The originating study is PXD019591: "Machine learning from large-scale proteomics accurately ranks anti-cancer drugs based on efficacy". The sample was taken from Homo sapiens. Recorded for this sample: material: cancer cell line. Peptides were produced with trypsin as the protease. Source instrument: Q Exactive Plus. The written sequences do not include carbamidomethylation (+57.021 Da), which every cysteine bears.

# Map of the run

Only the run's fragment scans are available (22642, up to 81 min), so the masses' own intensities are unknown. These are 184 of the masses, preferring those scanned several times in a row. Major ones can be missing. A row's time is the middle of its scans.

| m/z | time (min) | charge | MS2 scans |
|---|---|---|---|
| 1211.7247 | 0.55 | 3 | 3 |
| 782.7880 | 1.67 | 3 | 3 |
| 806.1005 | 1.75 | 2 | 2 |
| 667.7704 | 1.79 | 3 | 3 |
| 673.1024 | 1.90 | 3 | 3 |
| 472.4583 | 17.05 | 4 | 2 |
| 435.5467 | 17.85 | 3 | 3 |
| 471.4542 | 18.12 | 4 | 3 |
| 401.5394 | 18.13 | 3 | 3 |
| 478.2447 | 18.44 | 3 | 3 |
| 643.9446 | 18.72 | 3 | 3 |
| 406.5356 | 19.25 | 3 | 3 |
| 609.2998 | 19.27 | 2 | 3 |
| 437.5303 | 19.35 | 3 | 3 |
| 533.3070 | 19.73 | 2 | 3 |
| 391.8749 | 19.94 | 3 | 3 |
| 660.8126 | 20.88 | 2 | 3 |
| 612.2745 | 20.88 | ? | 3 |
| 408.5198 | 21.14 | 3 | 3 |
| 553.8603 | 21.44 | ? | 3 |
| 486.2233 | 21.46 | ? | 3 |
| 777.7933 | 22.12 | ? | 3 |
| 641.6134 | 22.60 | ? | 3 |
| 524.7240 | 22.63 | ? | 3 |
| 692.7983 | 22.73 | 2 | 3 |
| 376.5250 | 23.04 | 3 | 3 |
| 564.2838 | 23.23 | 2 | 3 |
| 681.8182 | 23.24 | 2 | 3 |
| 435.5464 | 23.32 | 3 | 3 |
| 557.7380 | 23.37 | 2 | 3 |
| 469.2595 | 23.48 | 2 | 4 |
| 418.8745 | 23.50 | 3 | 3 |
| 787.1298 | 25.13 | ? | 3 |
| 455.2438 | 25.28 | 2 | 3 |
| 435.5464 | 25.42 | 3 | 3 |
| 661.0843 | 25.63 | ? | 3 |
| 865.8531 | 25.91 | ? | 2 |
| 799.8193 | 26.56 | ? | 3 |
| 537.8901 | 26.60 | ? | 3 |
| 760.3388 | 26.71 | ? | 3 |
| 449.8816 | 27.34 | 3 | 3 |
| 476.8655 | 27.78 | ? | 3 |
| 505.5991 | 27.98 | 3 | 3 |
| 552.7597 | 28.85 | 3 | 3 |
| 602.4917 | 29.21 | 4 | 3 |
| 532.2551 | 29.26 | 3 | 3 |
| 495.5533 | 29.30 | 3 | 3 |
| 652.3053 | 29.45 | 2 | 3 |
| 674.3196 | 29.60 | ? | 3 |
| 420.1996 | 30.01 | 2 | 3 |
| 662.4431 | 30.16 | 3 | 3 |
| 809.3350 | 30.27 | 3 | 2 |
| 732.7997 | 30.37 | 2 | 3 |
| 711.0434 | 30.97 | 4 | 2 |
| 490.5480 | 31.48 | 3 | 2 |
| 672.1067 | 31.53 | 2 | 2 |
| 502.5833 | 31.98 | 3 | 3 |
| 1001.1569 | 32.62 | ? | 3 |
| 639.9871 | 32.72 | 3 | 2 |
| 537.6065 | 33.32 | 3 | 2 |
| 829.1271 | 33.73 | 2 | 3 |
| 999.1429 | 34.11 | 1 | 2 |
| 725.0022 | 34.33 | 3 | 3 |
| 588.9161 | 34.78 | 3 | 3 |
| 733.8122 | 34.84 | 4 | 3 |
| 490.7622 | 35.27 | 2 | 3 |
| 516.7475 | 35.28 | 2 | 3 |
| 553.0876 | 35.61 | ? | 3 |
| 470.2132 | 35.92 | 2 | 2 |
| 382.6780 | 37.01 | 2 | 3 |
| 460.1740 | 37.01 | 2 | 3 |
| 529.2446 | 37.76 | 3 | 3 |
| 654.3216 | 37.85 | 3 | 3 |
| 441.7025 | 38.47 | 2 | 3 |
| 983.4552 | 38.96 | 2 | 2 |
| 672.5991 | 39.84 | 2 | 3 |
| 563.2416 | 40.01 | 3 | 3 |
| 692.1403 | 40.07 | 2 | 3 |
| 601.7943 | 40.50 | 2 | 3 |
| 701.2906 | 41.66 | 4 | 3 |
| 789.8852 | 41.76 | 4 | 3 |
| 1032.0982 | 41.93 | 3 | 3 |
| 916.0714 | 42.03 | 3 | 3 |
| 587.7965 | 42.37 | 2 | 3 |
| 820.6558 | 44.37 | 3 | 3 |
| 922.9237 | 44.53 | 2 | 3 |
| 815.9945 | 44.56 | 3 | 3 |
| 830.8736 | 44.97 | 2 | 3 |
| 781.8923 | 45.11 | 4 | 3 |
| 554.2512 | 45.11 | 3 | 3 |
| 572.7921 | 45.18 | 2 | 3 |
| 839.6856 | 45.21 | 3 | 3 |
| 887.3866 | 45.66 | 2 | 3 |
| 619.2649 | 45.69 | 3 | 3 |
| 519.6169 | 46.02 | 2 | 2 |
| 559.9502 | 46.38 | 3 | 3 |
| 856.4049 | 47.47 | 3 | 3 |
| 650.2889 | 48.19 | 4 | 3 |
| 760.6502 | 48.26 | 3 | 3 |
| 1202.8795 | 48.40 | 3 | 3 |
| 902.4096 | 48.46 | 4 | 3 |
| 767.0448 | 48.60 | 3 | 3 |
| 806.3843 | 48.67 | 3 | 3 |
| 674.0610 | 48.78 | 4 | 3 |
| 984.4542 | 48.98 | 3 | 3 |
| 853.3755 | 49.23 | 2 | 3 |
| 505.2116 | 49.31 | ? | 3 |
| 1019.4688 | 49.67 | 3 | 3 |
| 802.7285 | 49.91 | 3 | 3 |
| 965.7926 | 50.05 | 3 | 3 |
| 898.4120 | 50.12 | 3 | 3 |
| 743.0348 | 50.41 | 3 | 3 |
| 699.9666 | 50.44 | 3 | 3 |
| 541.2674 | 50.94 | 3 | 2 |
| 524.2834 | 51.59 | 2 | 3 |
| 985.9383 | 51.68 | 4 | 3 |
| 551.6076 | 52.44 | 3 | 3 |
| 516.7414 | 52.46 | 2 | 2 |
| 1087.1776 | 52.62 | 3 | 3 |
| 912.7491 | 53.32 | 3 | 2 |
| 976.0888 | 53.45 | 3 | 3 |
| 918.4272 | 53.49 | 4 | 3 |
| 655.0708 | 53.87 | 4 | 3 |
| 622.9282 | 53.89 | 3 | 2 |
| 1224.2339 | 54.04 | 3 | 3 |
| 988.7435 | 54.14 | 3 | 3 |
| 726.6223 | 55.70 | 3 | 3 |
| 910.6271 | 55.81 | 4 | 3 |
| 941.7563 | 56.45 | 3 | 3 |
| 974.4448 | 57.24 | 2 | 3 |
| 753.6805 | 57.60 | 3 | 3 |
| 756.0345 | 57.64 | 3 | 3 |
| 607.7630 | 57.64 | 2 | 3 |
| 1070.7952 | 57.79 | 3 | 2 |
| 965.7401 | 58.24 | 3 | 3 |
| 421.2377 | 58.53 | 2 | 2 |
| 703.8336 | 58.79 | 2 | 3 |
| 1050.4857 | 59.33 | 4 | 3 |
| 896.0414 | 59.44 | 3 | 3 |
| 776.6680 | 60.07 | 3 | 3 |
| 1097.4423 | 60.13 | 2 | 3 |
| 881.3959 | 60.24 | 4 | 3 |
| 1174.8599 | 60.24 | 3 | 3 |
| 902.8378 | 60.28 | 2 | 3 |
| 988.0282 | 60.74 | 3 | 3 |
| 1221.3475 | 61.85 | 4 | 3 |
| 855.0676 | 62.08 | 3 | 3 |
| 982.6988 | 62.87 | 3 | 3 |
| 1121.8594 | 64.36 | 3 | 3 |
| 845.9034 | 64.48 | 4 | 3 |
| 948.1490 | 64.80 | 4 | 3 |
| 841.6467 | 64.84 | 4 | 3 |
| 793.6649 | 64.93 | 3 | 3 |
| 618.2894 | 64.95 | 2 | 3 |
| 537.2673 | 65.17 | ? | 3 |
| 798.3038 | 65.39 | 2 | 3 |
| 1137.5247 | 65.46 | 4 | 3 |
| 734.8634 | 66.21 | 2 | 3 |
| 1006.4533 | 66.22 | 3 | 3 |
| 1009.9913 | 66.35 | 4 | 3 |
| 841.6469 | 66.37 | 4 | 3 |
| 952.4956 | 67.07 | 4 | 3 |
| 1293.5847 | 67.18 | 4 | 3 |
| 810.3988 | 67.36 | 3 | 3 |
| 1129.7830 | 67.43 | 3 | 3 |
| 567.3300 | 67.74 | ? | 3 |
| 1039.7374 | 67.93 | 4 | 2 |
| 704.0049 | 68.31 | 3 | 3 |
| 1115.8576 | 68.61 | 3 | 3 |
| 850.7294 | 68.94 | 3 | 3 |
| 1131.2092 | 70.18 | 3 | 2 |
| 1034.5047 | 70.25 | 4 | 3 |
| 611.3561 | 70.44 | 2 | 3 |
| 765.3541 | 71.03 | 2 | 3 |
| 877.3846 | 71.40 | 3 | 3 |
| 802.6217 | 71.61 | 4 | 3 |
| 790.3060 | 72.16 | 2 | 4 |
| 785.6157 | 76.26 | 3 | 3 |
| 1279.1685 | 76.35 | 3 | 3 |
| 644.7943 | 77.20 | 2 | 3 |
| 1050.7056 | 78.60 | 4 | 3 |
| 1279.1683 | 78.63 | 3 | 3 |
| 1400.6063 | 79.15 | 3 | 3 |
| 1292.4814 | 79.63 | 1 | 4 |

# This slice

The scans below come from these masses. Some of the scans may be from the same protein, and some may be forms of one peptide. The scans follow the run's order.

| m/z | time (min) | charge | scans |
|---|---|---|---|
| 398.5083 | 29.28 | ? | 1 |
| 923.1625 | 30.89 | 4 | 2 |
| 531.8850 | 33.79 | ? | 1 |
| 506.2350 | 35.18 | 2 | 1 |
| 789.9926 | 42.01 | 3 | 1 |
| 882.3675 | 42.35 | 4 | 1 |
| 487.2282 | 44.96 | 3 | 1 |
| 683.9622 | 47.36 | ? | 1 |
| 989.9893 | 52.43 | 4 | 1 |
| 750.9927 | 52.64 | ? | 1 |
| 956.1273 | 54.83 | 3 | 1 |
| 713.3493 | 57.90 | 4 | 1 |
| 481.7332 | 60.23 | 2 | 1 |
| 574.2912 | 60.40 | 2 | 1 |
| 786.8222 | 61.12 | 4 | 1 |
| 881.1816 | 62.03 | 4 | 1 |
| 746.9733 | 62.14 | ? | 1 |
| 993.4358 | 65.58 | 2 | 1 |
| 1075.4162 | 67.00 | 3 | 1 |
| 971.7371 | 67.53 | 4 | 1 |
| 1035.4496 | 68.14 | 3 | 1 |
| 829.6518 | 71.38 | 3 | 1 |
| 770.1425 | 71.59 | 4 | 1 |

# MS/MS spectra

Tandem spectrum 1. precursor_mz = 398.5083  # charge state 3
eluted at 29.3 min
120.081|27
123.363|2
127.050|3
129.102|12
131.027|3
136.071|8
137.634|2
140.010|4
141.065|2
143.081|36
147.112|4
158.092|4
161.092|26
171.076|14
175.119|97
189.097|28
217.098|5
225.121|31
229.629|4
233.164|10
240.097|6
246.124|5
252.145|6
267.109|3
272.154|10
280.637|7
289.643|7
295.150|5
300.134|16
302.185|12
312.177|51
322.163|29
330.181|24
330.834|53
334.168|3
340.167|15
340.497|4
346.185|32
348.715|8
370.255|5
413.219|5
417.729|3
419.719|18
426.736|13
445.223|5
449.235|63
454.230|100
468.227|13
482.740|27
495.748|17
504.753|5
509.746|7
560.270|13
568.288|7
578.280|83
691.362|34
Assignments: 120.08 = imm F; 158.09 = y1-NH3; 161.09 = a2; 171.08 = b2-H2O; 175.12 = y1; 225.12 = y3^2; 267.11 = EH internal; 280.64 = y4-H2O^2; 289.64 = y4^2; 295.15 = y2-NH3; 312.18 = y2; 346.19 = y5^2; 419.72 = y6^2; 449.24 = y3; 454.23 = y7-H3PO4^2; 504.75 = y8-H3PO4^2; 560.27 = y4-H2O; 578.28 = y4; 691.36 = y5
ID: STS[Phospho]FIEHHR
Conf.: 90%
Also possible: ST[Phospho]SFIEHHR (5%)
The peaks do not settle the modification site.
From: Zinc finger protein 90 homolog (ZFP90, Q8TF47)

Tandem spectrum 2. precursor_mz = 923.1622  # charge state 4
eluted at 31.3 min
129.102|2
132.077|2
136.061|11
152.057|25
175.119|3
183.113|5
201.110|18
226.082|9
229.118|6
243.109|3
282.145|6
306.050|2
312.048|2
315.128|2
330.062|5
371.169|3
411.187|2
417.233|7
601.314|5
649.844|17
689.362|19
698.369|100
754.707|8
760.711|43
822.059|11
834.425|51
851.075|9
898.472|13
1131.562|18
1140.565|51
Assignments: 175.12 = y1; 229.12 = b2; 243.11 = NQ internal; 282.15 = b3-H2O; 315.13 = AEN internal; 371.17 = NQQ internal; 411.19 = b4-H2O; 417.23 = y7^2; 601.31 = y11^2; 649.84 = y12^2; 689.36 = y13-H2O^2; 698.37 = y13^2; 760.71 = y21^3; 834.43 = y16^2; 898.47 = y17^2; 1131.56 = y21-H2O^2; 1140.57 = y21^2
ID: EVAENQQNQS[Phospho]SDPEEEKGSQPPPAAESQSSLRR
Conf.: 50%
Also possible: EVAENQQNQSS[Phospho]DPEEEKGSQPPPAAESQSSLRR (35%)
The peaks do not settle the modification site.
From: Band 4.1-like protein 2 (EPB41L2, O43491)

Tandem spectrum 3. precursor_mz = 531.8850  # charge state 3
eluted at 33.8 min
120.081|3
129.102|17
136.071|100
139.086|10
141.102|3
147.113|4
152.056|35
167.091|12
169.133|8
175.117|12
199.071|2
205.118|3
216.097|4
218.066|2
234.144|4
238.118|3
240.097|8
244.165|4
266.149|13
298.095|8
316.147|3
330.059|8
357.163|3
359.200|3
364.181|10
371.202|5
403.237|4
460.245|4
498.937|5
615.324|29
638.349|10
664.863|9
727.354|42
Assignments: 129.10 = y1-H2O; 147.11 = y1; 199.07 = b2-NH3; 216.10 = b2; 234.14 = y2; 364.18 = y6^2; 371.20 = y3; 727.35 = y6
ID: SQS[Phospho]ASYYPVCHSK
Conf.: 35%
Also possible: SQSAS[Phospho]YYPVCHSK (30%); SQSASYY[Phospho]PVCHSK (15%); SQSASY[Phospho]YPVCHSK (10%)
The peaks do not settle the modification site.
From: Protein TANC2 (TANC2, Q9HCD6)

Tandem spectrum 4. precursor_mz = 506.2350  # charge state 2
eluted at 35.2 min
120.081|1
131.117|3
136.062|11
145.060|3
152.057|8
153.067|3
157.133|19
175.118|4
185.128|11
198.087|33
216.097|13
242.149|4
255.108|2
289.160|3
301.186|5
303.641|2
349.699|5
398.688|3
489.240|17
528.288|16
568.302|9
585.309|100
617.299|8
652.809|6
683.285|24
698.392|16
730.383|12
Assignments: 145.06 = b2; 157.13 = AL-CO internal; 175.12 = y1; 185.13 = AL internal; 198.09 = b3-H2O; 216.10 = b3; 242.15 = ALG internal; 289.16 = y2; 349.70 = y7-H3PO4^2; 398.69 = y7^2; 528.29 = y5-H3PO4; 585.31 = y6-H3PO4; 683.29 = y6; 698.39 = y7-H3PO4
ID: GSALGGS[Phospho]LNR
Conf.: 95%
From: Serum response factor (SRF, P11831)

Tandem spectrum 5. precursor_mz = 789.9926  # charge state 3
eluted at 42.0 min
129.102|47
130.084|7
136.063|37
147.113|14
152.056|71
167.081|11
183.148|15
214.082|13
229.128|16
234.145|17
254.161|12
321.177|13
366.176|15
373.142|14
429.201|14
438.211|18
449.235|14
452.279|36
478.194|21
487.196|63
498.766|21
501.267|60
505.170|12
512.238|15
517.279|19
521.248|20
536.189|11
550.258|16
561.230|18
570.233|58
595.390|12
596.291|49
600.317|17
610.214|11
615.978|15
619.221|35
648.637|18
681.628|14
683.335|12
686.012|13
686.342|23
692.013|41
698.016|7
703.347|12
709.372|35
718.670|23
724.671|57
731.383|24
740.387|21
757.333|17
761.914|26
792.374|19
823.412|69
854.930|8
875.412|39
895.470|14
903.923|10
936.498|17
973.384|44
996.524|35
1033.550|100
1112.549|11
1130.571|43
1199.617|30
Assignments: 129.10 = y1-H2O; 147.11 = y1; 234.15 = y2; 321.18 = y3; 366.18 = b3; 487.20 = b8-H3PO4^2; 517.28 = y10^2; 536.19 = b8^2; 596.29 = y6; 600.32 = y12-H3PO4^2; 619.22 = b10-H3PO4^2; 709.37 = y7; 757.33 = parent-H3PO4^3; 792.37 = b7-H3PO4; 823.41 = y8; 936.50 = y9; 973.38 = b8-H3PO4; 1033.55 = y10; 1199.62 = y12-H3PO4
ID: LDHS[Phospho]RSNT[Phospho]PS[Phospho]PLNLSSTSSK
Conf.: 50%
Also possible: LDHSRS[Phospho]NT[Phospho]PS[Phospho]PLNLSSTSSK (45%)
The peaks do not settle the modification site.
From: Zinc finger E-box-binding homeobox 2 (ZEB2, O60315)

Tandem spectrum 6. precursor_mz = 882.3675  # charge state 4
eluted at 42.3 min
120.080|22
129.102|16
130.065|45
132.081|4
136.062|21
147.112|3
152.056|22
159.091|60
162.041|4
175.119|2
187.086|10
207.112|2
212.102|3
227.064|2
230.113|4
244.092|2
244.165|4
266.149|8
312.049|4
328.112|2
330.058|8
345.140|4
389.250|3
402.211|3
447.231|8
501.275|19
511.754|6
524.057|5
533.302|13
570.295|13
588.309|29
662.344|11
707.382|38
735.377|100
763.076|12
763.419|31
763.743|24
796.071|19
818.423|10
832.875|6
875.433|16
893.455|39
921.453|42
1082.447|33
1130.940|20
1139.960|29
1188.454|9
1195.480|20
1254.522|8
Assignments: 120.08 = imm F; 129.10 = y1-H2O; 147.11 = y1; 159.09 = imm W; 212.10 = TQ-H2O internal; 230.11 = TQ internal; 244.09 = QD internal; 345.14 = TQD internal; 389.25 = y3; 402.21 = b4; 501.28 = b5; 511.75 = b9^2; 533.30 = y5; 570.30 = b6-H2O; 588.31 = b6; 662.34 = y6; 707.38 = a7; 735.38 = b7; 893.46 = a8; 921.45 = b8; 1082.45 = y19-H3PO4^2; 1139.96 = y20-H3PO4^2; 1254.52 = y22-H3PO4^2
ID: RSTGVSFWTQDSDENEQEQQS[Phospho]DTEEGSNKK
Conf.: 45%
Also possible: RSTGVSFWTQDS[Phospho]DENEQEQQSDTEEGSNKK (25%); RSTGVSFWTQDSDENEQEQQSDT[Phospho]EEGSNKK (20%)
The peaks do not settle the modification site.
From: Protein phosphatase 1 regulatory subunit 12A (PPP1R12A, O14974)

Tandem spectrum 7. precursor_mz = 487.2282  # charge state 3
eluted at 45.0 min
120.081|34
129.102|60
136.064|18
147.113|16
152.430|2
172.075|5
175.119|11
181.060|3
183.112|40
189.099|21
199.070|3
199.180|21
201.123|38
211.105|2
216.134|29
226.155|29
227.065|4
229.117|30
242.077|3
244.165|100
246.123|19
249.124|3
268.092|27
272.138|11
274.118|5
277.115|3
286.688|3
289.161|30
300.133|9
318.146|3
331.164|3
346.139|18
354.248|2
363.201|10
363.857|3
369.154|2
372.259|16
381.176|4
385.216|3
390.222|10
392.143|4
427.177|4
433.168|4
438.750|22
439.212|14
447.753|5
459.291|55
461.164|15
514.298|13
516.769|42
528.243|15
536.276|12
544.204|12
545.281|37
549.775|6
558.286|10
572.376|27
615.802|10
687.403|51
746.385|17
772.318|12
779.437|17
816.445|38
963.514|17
Assignments: 120.08 = imm F; 129.10 = y1-H2O; 147.11 = y1; 201.12 = a2; 211.11 = b2-H2O; 216.13 = SK internal; 226.16 = y2-H2O; 229.12 = b2; 244.17 = y2; 249.12 = FE-CO internal; 277.12 = FE internal; 286.69 = y5^2; 354.25 = y3-H2O; 372.26 = y3; 392.14 = FED internal; 459.29 = y4; 516.77 = y9-H3PO4^2; 572.38 = y5; 687.40 = y6; 816.45 = y7; 963.51 = y8
ID: LDTS[Phospho]FEDLSKPK
Conf.: 95%
Also possible: LDT[Phospho]SFEDLSKPK (5%)
The peaks do not settle the modification site.
From: Ribonuclease P protein subunit p38 (RPP38, P78345)

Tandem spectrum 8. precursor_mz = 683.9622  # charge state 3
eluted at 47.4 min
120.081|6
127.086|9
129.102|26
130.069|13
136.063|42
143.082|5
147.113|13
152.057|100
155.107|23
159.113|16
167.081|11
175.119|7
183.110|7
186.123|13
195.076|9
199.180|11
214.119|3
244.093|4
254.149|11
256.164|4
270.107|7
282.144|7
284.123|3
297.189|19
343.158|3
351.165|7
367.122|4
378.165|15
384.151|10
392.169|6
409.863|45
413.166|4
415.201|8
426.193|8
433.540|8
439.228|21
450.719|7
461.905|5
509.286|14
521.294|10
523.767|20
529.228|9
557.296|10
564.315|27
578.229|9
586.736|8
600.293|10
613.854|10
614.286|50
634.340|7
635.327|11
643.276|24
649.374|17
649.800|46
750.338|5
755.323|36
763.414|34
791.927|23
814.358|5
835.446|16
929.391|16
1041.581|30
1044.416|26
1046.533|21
Assignments: 143.08 = b2; 175.12 = y1; 378.17 = y6^2; 392.17 = y3; 413.17 = y7-NH3^2; 529.23 = y4; 578.23 = y10-NH3^2; 586.74 = y10^2; 643.28 = y11^2; 755.32 = y6; 814.36 = y14^2; 929.39 = y8; 1044.42 = y9
ID: AAS[Phospho]IENVLQDSSPEHCGR
Conf.: 99%
From: E3 ubiquitin-protein ligase MGRN1 (MGRN1, O60291)

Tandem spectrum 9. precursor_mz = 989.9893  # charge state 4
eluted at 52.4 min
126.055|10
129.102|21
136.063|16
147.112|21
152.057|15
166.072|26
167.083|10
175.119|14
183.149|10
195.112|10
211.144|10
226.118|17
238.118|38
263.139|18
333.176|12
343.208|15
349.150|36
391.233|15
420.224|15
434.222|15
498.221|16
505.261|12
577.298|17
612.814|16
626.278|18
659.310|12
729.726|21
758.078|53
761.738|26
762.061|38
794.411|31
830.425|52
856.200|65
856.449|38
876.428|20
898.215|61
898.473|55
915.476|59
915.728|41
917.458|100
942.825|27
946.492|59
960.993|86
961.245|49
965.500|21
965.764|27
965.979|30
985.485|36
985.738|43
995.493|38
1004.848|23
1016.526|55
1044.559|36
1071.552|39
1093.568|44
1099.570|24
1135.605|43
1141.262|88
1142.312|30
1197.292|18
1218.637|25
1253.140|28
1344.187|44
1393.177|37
Assignments: 129.10 = y1-H2O; 147.11 = y1; 333.18 = y3; 434.22 = y4; 505.26 = y5; 577.30 = y11^2; 612.81 = y12^2; 758.08 = y22^3; 830.43 = y8; 898.22 = y35^4; 898.47 = y35^4 13C; 917.46 = y9; 942.83 = y27^3; 965.50 = parent-H3PO4^4; 985.49 = parent-H2O^4; 985.74 = parent-NH3^4; 1004.85 = y29^3; 1016.53 = y10; 1071.55 = y21-NH3^2; 1141.26 = y33^3; 1197.29 = y35^3
ID: EAS[Phospho]PAPLAQGEPGREDLPTRLPALGEAHVSPEVATADK
Conf.: 85%
From: PHD and RING finger domain-containing protein 1 (PHRF1, Q9P1Y6)

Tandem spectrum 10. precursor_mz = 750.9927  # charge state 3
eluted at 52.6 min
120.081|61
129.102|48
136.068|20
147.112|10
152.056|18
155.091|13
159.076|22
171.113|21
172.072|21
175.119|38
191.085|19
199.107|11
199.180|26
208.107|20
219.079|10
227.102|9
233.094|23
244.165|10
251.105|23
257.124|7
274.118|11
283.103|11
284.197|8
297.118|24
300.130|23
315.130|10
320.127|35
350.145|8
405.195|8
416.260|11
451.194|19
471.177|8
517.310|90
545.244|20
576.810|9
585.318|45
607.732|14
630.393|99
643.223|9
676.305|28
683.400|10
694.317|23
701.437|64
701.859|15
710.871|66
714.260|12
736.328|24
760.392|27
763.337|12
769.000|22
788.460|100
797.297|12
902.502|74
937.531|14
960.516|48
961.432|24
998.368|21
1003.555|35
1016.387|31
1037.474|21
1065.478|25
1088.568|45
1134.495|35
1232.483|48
Assignments: 159.08 = b2; 175.12 = y1; 315.13 = b4-H3PO4; 416.26 = y3; 517.31 = y4; 585.32 = y11-H3PO4^2; 630.39 = y5; 701.44 = y6; 788.46 = y7; 902.50 = y8; 1003.56 = y9
ID: TGSS[Phospho]PNSVSSS[Phospho]PTNSAITQLR
Conf.: 40%
Also possible: TGSSPNS[Phospho]VSSS[Phospho]PTNSAITQLR (15%); TGSSPNSVS[Phospho]SS[Phospho]PTNSAITQLR (10%); TGSSPNSVSS[Phospho]S[Phospho]PTNSAITQLR (10%)
The peaks do not settle the modification site.
From: Zinc finger E-box-binding homeobox 2 (ZEB2, O60315), if the peptide is right

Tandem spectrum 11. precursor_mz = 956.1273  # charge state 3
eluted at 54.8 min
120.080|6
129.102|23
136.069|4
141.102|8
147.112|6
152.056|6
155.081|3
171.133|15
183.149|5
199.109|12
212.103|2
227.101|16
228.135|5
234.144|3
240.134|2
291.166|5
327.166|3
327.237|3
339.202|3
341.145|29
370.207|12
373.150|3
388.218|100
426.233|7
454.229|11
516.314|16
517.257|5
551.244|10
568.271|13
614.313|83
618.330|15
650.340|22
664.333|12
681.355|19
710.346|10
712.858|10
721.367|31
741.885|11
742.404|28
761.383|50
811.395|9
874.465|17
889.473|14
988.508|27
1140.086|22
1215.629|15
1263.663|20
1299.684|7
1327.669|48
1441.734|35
Assignments: 120.08 = imm F; 129.10 = y1-H2O; 147.11 = y1; 155.08 = PG internal; 199.11 = PT internal; 227.10 = PE internal; 228.14 = NL internal; 234.14 = y2; 291.17 = y3; 327.17 = PTAG internal; 327.24 = b3; 341.15 = PEN internal; 370.21 = y4-H2O; 388.22 = y4; 454.23 = PENL internal; 517.26 = y5; 568.27 = PENLN internal; 614.31 = y6; 618.33 = b6; 664.33 = b15-H3PO4^2; 681.36 = PENLNL internal; 712.86 = b16-H3PO4^2; 721.37 = y13^2; 761.38 = y7; 874.47 = y8; 988.51 = y9; 1215.63 = y11; 1327.67 = b15-H3PO4; 1441.73 = y13
ID: KVVGSM[Oxidation]PTAGSAGS[Phospho]VPENLNLFPEPGSK
Conf.: 45%
Also possible: KVVGSM[Oxidation]PTAGS[Phospho]AGSVPENLNLFPEPGSK (30%); KVVGSM[Oxidation]PT[Phospho]AGSAGSVPENLNLFPEPGSK (20%)
The peaks do not settle the modification site.
From: Stromal membrane-associated protein 2 (SMAP2, Q8WU79)

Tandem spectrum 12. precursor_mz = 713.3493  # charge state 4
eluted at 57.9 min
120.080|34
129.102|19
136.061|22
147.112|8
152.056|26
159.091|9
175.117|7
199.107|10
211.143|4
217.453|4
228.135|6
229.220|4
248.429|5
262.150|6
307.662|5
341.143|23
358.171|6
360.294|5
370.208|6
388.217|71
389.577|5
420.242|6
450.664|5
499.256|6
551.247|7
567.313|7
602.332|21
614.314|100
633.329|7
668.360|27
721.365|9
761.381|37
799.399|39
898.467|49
Assignments: 120.08 = imm F; 129.10 = y1-H2O; 147.11 = y1; 199.11 = PT internal; 211.14 = b2-NH3; 228.14 = NL internal; 307.66 = y6^2; 341.14 = PEN internal; 370.21 = y4-H2O; 388.22 = y4; 499.26 = y5-H2O; 602.33 = b6; 614.31 = y6; 721.37 = y13^2; 761.38 = y7
ID: KVVGSMPTAGSAGS[Phospho]VPENLNLFPEPGSK
Conf.: 25%
Also possible: KVVGSMPTAGS[Phospho]AGSVPENLNLFPEPGSK (20%); KVVGSMPT[Phospho]AGSAGSVPENLNLFPEPGSK (15%)
The peaks do not settle the modification site.
From: Stromal membrane-associated protein 2 (SMAP2, Q8WU79), if the peptide is right

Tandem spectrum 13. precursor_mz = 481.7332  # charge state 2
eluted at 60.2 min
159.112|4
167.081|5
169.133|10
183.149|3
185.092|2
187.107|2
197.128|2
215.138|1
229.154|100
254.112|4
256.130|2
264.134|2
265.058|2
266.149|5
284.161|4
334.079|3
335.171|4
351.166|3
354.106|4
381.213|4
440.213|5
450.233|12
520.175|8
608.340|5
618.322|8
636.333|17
Assignments: 159.11 = a2; 167.08 = PS-H2O internal; 169.13 = PV-CO internal; 185.09 = PS internal; 187.11 = b2; 197.13 = PV internal; 229.15 = y2; 256.13 = b3-H3PO4; 265.06 = S[Phospho]P internal; 266.15 = SPV-H2O internal; 284.16 = SPV internal; 354.11 = b3; 381.21 = PSPV internal; 440.21 = b5-H3PO4; 520.18 = b5-H2O; 636.33 = b7-H3PO4
ID: SVS[Phospho]PSPVPL
Conf.: 90%
Also possible: SVSPS[Phospho]PVPL (5%)
The peaks do not settle the modification site.
From: Kinesin-like protein KIF23 (KIF23, Q02241)

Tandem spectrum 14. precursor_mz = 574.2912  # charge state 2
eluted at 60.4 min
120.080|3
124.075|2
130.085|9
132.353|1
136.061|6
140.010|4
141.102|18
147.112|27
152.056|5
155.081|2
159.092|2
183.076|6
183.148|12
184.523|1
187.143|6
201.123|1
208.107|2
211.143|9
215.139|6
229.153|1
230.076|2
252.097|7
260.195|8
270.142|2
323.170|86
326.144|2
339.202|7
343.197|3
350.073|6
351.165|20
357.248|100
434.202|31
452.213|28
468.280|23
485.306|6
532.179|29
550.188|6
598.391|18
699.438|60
Assignments: 130.09 = y1-NH3; 147.11 = y1; 155.08 = a2; 183.08 = b2; 183.15 = PL-CO internal; 187.14 = TL-CO internal; 201.12 = VT internal; 211.14 = PL internal; 215.14 = TL internal; 252.10 = b3-H3PO4; 260.20 = y2; 339.20 = LQP internal; 343.20 = TLQ internal; 350.07 = b3; 351.17 = b4-H3PO4; 357.25 = y3; 452.21 = b5-H3PO4; 468.28 = y4-NH3; 485.31 = y4; 532.18 = b5-H2O; 550.19 = b5; 598.39 = y5; 699.44 = y6
ID: [Gln->pyro-Glu]-QAS[Phospho]VTLQPLK
Conf.: 99%
From: Ribonuclease P protein subunit p38 (RPP38, P78345)

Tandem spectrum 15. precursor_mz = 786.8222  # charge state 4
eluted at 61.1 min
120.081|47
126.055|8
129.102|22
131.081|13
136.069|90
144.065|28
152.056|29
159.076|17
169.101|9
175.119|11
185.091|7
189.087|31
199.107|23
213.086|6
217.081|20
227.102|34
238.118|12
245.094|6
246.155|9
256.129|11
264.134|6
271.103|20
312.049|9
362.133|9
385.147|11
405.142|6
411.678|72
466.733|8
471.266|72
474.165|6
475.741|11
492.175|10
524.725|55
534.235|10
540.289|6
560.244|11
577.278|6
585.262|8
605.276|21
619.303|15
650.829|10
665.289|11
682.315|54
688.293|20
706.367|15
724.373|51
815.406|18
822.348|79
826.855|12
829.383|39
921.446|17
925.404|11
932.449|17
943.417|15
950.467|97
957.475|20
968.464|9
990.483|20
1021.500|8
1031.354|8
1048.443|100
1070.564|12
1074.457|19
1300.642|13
Assignments: 120.08 = imm F; 189.09 = a2; 217.08 = b2; 271.10 = y2; 362.13 = b3-H2O; 385.15 = y3; 585.26 = y5; 650.83 = y11^2; 665.29 = y6-NH3; 682.32 = y6; 815.41 = y14^2; 829.38 = y7; 921.45 = y16^2; 957.48 = y8; 1031.35 = b9-H2O; 1070.56 = y9; 1300.64 = y11
ID: DTYSDRS[Phospho]GSSS[Phospho]PDSEITELKFPSINHD
Conf.: 15%
Also possible: DTYS[Phospho]DRSGSSS[Phospho]PDSEITELKFPSINHD (15%); DTYSDRSGS[Phospho]SS[Phospho]PDSEITELKFPSINHD (10%); DTYS[Phospho]DRS[Phospho]GSSSPDSEITELKFPSINHD (10%)
The peaks do not settle the modification site.
From: CTP synthase 1 (CTPS1, P17812), if the peptide is right

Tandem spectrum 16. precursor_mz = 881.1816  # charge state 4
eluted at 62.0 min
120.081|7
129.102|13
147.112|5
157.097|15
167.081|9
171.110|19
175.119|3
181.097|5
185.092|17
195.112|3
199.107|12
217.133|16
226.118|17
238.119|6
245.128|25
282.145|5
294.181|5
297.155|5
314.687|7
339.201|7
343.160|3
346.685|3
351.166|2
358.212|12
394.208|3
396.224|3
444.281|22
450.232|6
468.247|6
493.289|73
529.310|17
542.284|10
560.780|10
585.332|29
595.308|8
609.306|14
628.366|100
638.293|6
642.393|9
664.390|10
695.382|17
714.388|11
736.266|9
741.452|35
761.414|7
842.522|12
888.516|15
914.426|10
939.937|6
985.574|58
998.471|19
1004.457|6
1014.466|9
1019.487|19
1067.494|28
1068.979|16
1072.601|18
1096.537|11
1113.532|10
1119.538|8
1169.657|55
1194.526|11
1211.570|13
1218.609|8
Assignments: 120.08 = imm F; 129.10 = y1-H2O; 147.11 = y1; 157.10 = PS-CO internal; 167.08 = PS-H2O internal; 181.10 = PT-H2O internal; 185.09 = PS internal; 199.11 = PT internal; 217.13 = PF-CO internal; 245.13 = PF internal; 282.15 = PSP internal; 314.69 = y6^2; 343.16 = DGGL internal; 358.21 = PFL internal; 444.28 = y4; 493.29 = y9^2; 585.33 = y11^2; 628.37 = y6; 736.27 = b6-H2O; 741.45 = y7; 888.52 = y8; 939.94 = b17-H2O^2; 985.57 = y9; 1004.46 = b18-H2O^2; 1068.98 = b19-H2O^2; 1072.60 = y10; 1169.66 = y11; 1194.53 = b10-H2O
ID: ESS[Phospho]VDRPTFLDKDGGLVEEPTPSPFLPSPSLK
Conf.: 35%
Also possible: ES[Phospho]SVDRPTFLDKDGGLVEEPTPSPFLPSPSLK (35%); ESSVDRPTFLDKDGGLVEEPT[Phospho]PSPFLPSPSLK (15%)
The peaks do not settle the modification site.
From: Trinucleotide repeat-containing gene 6C protein (TNRC6C, Q9HCJ0)

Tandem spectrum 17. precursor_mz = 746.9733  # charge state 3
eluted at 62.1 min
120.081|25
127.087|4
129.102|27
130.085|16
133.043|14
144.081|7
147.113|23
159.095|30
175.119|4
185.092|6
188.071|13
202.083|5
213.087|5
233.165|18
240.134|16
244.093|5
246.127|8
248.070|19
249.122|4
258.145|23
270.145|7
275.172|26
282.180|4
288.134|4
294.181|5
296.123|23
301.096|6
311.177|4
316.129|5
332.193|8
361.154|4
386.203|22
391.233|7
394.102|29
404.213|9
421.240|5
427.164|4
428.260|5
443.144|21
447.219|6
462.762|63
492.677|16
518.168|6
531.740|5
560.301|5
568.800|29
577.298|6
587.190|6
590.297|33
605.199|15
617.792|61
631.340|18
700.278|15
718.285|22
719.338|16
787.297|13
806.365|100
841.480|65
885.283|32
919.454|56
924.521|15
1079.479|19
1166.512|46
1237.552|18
Assignments: 129.10 = y1-H2O; 130.09 = y1-NH3; 133.04 = imm C(cam); 147.11 = y1; 202.08 = b2; 248.07 = SC internal; 258.15 = y2-NH3; 275.17 = y2; 288.13 = EW-CO internal; 316.13 = EW internal; 361.15 = SCI internal; 386.20 = y3-H2O; 404.21 = y3; 518.17 = b5-H3PO4; 531.74 = y8-NH3^2; 590.30 = y4; 605.20 = b6-H3PO4; 718.29 = b7-H3PO4; 719.34 = y5; 806.37 = y6; 885.28 = b8-H2O; 919.45 = y7; 1079.48 = y8; 1166.51 = y9; 1237.55 = y10
ID: SNSCS[Phospho]SISVASCISEWEQK
Conf.: 40%
Also possible: SNS[Phospho]CSSISVASCISEWEQK (30%); SNSCSS[Phospho]ISVASCISEWEQK (20%)
The peaks do not settle the modification site.
From: Kinesin-like protein KIF23 (KIF23, Q02241)

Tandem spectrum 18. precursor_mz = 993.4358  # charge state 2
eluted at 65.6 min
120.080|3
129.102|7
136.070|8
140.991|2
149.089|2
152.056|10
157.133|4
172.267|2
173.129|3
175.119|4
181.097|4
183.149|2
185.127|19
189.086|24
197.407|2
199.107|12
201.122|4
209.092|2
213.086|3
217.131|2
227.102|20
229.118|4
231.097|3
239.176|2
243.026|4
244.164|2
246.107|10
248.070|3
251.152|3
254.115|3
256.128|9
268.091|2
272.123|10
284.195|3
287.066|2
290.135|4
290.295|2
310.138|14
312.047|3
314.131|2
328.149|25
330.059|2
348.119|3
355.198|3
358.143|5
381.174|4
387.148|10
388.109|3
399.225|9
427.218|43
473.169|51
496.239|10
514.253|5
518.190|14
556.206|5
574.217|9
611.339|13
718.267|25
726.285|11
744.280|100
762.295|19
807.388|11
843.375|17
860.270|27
Assignments: 157.13 = a2; 185.13 = b2; 189.09 = y2-H3PO4; 284.20 = b3; 287.07 = y2; 290.14 = y3-H3PO4; 388.11 = y3; 611.34 = b6; 762.30 = y7-H3PO4; 860.27 = y7
ID: LAVPTEVSTEVPEMDTS[Phospho]T
Conf.: 50%
Also possible: LAVPTEVSTEVPEMDTST[Phospho] (30%); LAVPTEVSTEVPEMDT[Phospho]ST (5%)
The peaks do not settle the modification site.
From: Zinc finger protein 593 (ZNF593, O00488), if the peptide is right

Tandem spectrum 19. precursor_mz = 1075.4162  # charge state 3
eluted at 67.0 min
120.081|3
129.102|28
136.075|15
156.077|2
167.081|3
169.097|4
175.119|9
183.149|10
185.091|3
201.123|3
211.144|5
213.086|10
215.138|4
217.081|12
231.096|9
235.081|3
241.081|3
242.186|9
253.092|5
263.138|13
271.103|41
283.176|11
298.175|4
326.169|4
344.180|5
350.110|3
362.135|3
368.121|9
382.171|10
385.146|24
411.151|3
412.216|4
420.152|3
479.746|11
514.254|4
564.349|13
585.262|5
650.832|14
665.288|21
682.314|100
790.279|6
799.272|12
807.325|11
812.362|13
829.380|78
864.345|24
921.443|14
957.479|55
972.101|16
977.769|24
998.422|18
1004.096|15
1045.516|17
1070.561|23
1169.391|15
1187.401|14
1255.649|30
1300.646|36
Assignments: 120.08 = imm F; 136.08 = imm Y; 167.08 = PS-H2O internal; 185.09 = PS internal; 201.12 = SI internal; 213.09 = PD internal; 215.14 = IT internal; 217.08 = b2; 231.10 = TE internal; 242.19 = LK internal; 253.09 = y2-H2O; 271.10 = y2; 298.18 = PSI internal; 326.17 = EIT-H2O internal; 344.18 = EIT internal; 362.14 = b3-H2O; 368.12 = y3-NH3; 385.15 = y3; 412.22 = PSIN internal; 585.26 = y5; 650.83 = y11^2; 665.29 = y6-NH3; 682.31 = y6; 807.33 = b7-H3PO4; 812.36 = y7-NH3; 829.38 = y7; 864.35 = b8-H3PO4; 921.44 = y16^2; 957.48 = y8; 1070.56 = y9; 1300.65 = y11
ID: DTYS[Phospho]DRSGS[Phospho]SS[Phospho]PDSEITELKFPSINHD
Conf.: 20%
Also possible: DTYS[Phospho]DRSGSS[Phospho]S[Phospho]PDSEITELKFPSINHD (15%); DTYSDRS[Phospho]GS[Phospho]SS[Phospho]PDSEITELKFPSINHD (15%); DTYSDRS[Phospho]GSS[Phospho]S[Phospho]PDSEITELKFPSINHD (15%)
The peaks do not settle the modification site.
From: CTP synthase 1 (CTPS1, P17812), if the peptide is right

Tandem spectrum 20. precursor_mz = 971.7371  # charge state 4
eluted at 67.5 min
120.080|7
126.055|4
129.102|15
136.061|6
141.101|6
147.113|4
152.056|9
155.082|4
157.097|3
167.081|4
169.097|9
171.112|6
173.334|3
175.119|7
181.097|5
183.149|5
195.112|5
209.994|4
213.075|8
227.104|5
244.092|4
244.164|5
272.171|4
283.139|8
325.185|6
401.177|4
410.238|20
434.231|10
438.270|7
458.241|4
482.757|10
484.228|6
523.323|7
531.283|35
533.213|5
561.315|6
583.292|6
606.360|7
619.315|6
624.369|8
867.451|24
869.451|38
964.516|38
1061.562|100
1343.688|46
Assignments: 120.08 = imm F; 129.10 = y1-H2O; 141.10 = PA-CO internal; 147.11 = y1; 157.10 = b3^2; 169.10 = PA internal; 195.11 = PP internal; 227.10 = PE internal; 244.16 = y2; 283.14 = PAN internal; 410.24 = PALQ internal; 434.23 = y8^2; 482.76 = y9^2; 523.32 = PALQL internal; 531.28 = y10^2; 624.37 = PALQLT internal; 867.45 = y8; 964.52 = y9; 1061.56 = y10; 1343.69 = y13
ID: KPSLLYEGFES[Phospho]PTMASVPALQLTPANPPPPEVSNPK
Conf.: 25%
Also possible: KPS[Phospho]LLYEGFESPTMASVPALQLTPANPPPPEVSNPK (20%); KPSLLY[Phospho]EGFESPTMASVPALQLTPANPPPPEVSNPK (5%)
The peaks do not settle the modification site.
From: Bromodomain-containing protein 2 (BRD2, P25440), if the peptide is right

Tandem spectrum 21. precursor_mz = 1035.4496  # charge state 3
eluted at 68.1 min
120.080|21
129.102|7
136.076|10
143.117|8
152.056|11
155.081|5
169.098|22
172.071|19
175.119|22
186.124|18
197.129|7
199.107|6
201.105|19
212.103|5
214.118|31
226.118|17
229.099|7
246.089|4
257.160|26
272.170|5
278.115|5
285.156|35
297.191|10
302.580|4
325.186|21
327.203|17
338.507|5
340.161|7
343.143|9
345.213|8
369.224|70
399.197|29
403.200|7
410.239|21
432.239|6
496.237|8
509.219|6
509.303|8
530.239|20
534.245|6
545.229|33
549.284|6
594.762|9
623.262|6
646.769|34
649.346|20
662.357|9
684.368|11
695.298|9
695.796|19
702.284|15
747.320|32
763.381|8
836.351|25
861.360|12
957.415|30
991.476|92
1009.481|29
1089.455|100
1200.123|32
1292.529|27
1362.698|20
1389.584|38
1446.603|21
Assignments: 136.08 = imm Y; 175.12 = y1; 186.12 = a2; 197.13 = VP internal; 201.11 = PM-CO internal; 212.10 = NP internal; 214.12 = b2; 229.10 = PM internal; 246.09 = MN internal; 272.17 = y2; 327.20 = b3; 343.14 = PMN internal; 369.22 = y3; 410.24 = b4-H2O; 496.24 = y9-H3PO4^2; 509.30 = b5-H2O; 545.23 = y9^2; 594.76 = y10^2; 649.35 = y6-H3PO4; 747.32 = y6; 763.38 = y7-H3PO4; 861.36 = y7; 991.48 = y9-H3PO4; 1089.46 = y9; 1389.58 = y24^2
ID: NVLTVGSVSSEELDENY[Phospho]VPMNPNS[Phospho]PPR
Conf.: 30%
Also possible: NVLTVGS[Phospho]VSSEELDENYVPMNPNS[Phospho]PPR (20%); NVLTVGSVS[Phospho]SEELDENYVPMNPNS[Phospho]PPR (15%); NVLT[Phospho]VGSVSSEELDENYVPMNPNS[Phospho]PPR (10%)
The peaks do not settle the modification site.
From: Isoform 2 of GRB2-associated-binding protein 1 (GAB1, Q13480-2) (or a close relative), if the peptide is right

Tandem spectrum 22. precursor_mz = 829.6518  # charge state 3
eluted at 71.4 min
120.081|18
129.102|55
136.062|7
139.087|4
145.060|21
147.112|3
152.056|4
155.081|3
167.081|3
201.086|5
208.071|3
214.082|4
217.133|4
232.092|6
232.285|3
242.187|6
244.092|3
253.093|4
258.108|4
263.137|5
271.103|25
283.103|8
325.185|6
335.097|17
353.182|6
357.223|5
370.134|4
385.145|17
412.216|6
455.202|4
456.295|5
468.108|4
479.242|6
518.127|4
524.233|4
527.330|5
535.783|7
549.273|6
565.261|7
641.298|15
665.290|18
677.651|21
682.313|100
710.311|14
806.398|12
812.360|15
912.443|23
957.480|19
Assignments: 120.08 = imm F; 145.06 = b2; 214.08 = b3-H2O; 232.09 = b3; 242.19 = LK internal; 253.09 = y2-H2O; 271.10 = y2; 385.15 = y3; 412.22 = PSIN internal; 468.11 = b5-H3PO4; 479.24 = y8^2; 535.78 = y9^2; 549.27 = PSINH internal; 665.29 = y6-NH3; 682.31 = y6; 806.40 = y14-H3PO4^2; 812.36 = y7-NH3; 912.44 = y16-H3PO4^2; 957.48 = y8
ID: SGSS[Phospho]S[Phospho]PDS[Phospho]EITELKFPSINHD
Conf.: 35%
Also possible: SGSS[Phospho]S[Phospho]PDSEIT[Phospho]ELKFPSINHD (20%); SGS[Phospho]SS[Phospho]PDS[Phospho]EITELKFPSINHD (10%); SGS[Phospho]SS[Phospho]PDSEIT[Phospho]ELKFPSINHD (5%)
The peaks do not settle the modification site.
From: CTP synthase 1 (CTPS1, P17812), if the peptide is right

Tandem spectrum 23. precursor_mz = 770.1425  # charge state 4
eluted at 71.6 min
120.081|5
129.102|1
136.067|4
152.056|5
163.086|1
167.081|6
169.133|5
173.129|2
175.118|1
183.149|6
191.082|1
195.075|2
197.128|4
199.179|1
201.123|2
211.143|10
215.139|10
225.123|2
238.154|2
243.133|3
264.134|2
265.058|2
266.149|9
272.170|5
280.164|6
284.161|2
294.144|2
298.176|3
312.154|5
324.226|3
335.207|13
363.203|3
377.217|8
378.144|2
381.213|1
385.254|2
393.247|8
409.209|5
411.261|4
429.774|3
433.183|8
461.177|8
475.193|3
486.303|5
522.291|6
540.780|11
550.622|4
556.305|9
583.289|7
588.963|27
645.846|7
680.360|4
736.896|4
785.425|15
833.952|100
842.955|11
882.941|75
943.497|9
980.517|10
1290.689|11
Assignments: 169.13 = PV-CO internal; 173.13 = IS-CO internal; 175.12 = y1; 183.15 = PL-CO internal; 197.13 = PV internal; 201.12 = IS internal; 211.14 = PL internal; 215.14 = a2; 225.12 = b2-H2O; 243.13 = b2; 265.06 = S[Phospho]P internal; 266.15 = SPV-H2O internal; 272.17 = y2; 280.16 = SLP-H2O internal; 284.16 = SPV internal; 298.18 = SLP internal; 312.15 = b3-H3PO4; 324.23 = PLI internal; 363.20 = y6-NH3^2; 378.14 = LS[Phospho]P internal; 381.21 = PSPV internal; 385.25 = y3; 409.21 = b4-H3PO4; 411.26 = PLIS internal; 475.19 = PPLS[Phospho] internal; 486.30 = y4; 522.29 = b5-H3PO4; 540.78 = y9^2; 588.96 = y15^3; 645.85 = y11^2; 680.36 = y12-H3PO4^2; 736.90 = y13-H3PO4^2; 785.43 = y14-H3PO4^2; 833.95 = y15-H3PO4^2; 882.94 = y15^2; 943.50 = y8; 1290.69 = y11
ID: ELS[Phospho]PLISLPSPVPPLS[Phospho]PIHSNQQTLPR
Conf.: 70%
Also possible: ELSPLISLPS[Phospho]PVPPLS[Phospho]PIHSNQQTLPR (20%); ELSPLIS[Phospho]LPSPVPPLS[Phospho]PIHSNQQTLPR (10%)
The peaks do not settle the modification site.
From: AF4/FMR2 family member 1 (AFF1, P51825)

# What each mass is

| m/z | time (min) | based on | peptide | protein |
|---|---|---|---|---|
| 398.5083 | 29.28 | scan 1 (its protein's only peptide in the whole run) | STS[Phospho]FIEHHR (site uncertain) | ZFP90 (rests on one peptide) |
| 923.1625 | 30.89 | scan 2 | EVAENQQNQS[Phospho]SDPEEEKGSQPPPAAESQSSLRR (site uncertain) | EPB41L2 |
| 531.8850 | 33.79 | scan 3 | SQS[Phospho]ASYYPVCHSK (site uncertain) | TANC2 |
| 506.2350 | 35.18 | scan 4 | GSALGGS[Phospho]LNR | SRF |
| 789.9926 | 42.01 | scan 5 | LDHS[Phospho]RSNT[Phospho]PS[Phospho]PLNLSSTSSK (site uncertain) | ZEB2 |
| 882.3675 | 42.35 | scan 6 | RSTGVSFWTQDSDENEQEQQS[Phospho]DTEEGSNKK (site uncertain) | PPP1R12A |
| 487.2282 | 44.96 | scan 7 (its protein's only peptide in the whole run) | LDTS[Phospho]FEDLSKPK (site uncertain) | RPP38 (rests on one peptide) |
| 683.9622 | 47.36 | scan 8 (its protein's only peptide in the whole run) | AAS[Phospho]IENVLQDSSPEHCGR | MGRN1 (rests on one peptide) |
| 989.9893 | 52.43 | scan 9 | EAS[Phospho]PAPLAQGEPGREDLPTRLPALGEAHVSPEVATADK | PHRF1 |
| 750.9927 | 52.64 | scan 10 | TGSS[Phospho]PNSVSSS[Phospho]PTNSAITQLR (only a guess) | ZEB2, if the peptide is right |
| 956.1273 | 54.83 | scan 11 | KVVGSM[Oxidation]PTAGSAGS[Phospho]VPENLNLFPEPGSK (site uncertain) | SMAP2 |
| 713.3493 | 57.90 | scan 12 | KVVGSMPTAGSAGS[Phospho]VPENLNLFPEPGSK (only a guess) | SMAP2, if the peptide is right |
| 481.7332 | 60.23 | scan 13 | SVS[Phospho]PSPVPL (site uncertain) | KIF23 |
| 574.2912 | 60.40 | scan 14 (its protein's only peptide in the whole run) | [Gln->pyro-Glu]-QAS[Phospho]VTLQPLK | RPP38 (rests on one peptide) |
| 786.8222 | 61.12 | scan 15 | DTYSDRS[Phospho]GSSS[Phospho]PDSEITELKFPSINHD (only a guess) | CTPS1, if the peptide is right |
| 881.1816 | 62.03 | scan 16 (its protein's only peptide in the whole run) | ESS[Phospho]VDRPTFLDKDGGLVEEPTPSPFLPSPSLK (site uncertain) | TNRC6C (rests on one peptide) |
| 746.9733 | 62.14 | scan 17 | SNSCS[Phospho]SISVASCISEWEQK (site uncertain) | KIF23 |
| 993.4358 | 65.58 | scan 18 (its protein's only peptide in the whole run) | LAVPTEVSTEVPEMDTS[Phospho]T (only a guess) | ZNF593, if the peptide is right (rests on one peptide) |
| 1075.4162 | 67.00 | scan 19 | DTYS[Phospho]DRSGS[Phospho]SS[Phospho]PDSEITELKFPSINHD (only a guess) | CTPS1, if the peptide is right |
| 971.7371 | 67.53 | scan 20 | KPSLLYEGFES[Phospho]PTMASVPALQLTPANPPPPEVSNPK (only a guess) | BRD2, if the peptide is right |
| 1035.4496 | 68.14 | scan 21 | NVLTVGSVSSEELDENY[Phospho]VPMNPNS[Phospho]PPR (only a guess) | GAB1 (or a close relative), if the peptide is right |
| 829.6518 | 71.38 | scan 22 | SGSS[Phospho]S[Phospho]PDS[Phospho]EITELKFPSINHD (only a guess) | CTPS1, if the peptide is right |
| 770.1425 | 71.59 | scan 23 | ELS[Phospho]PLISLPSPVPPLS[Phospho]PIHSNQQTLPR (site uncertain) | AFF1 |

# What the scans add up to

- Scans 7 and 14: 2 peptides of Ribonuclease P protein subunit p38 (RPP38, P78345). These scans cover residues 232-243 and 251-260 of its 283 residues.
- Scans 13 and 17: 2 peptides of Kinesin-like protein KIF23 (KIF23, Q02241). These scans cover residues 682-690 and 714-732 of its 960 residues.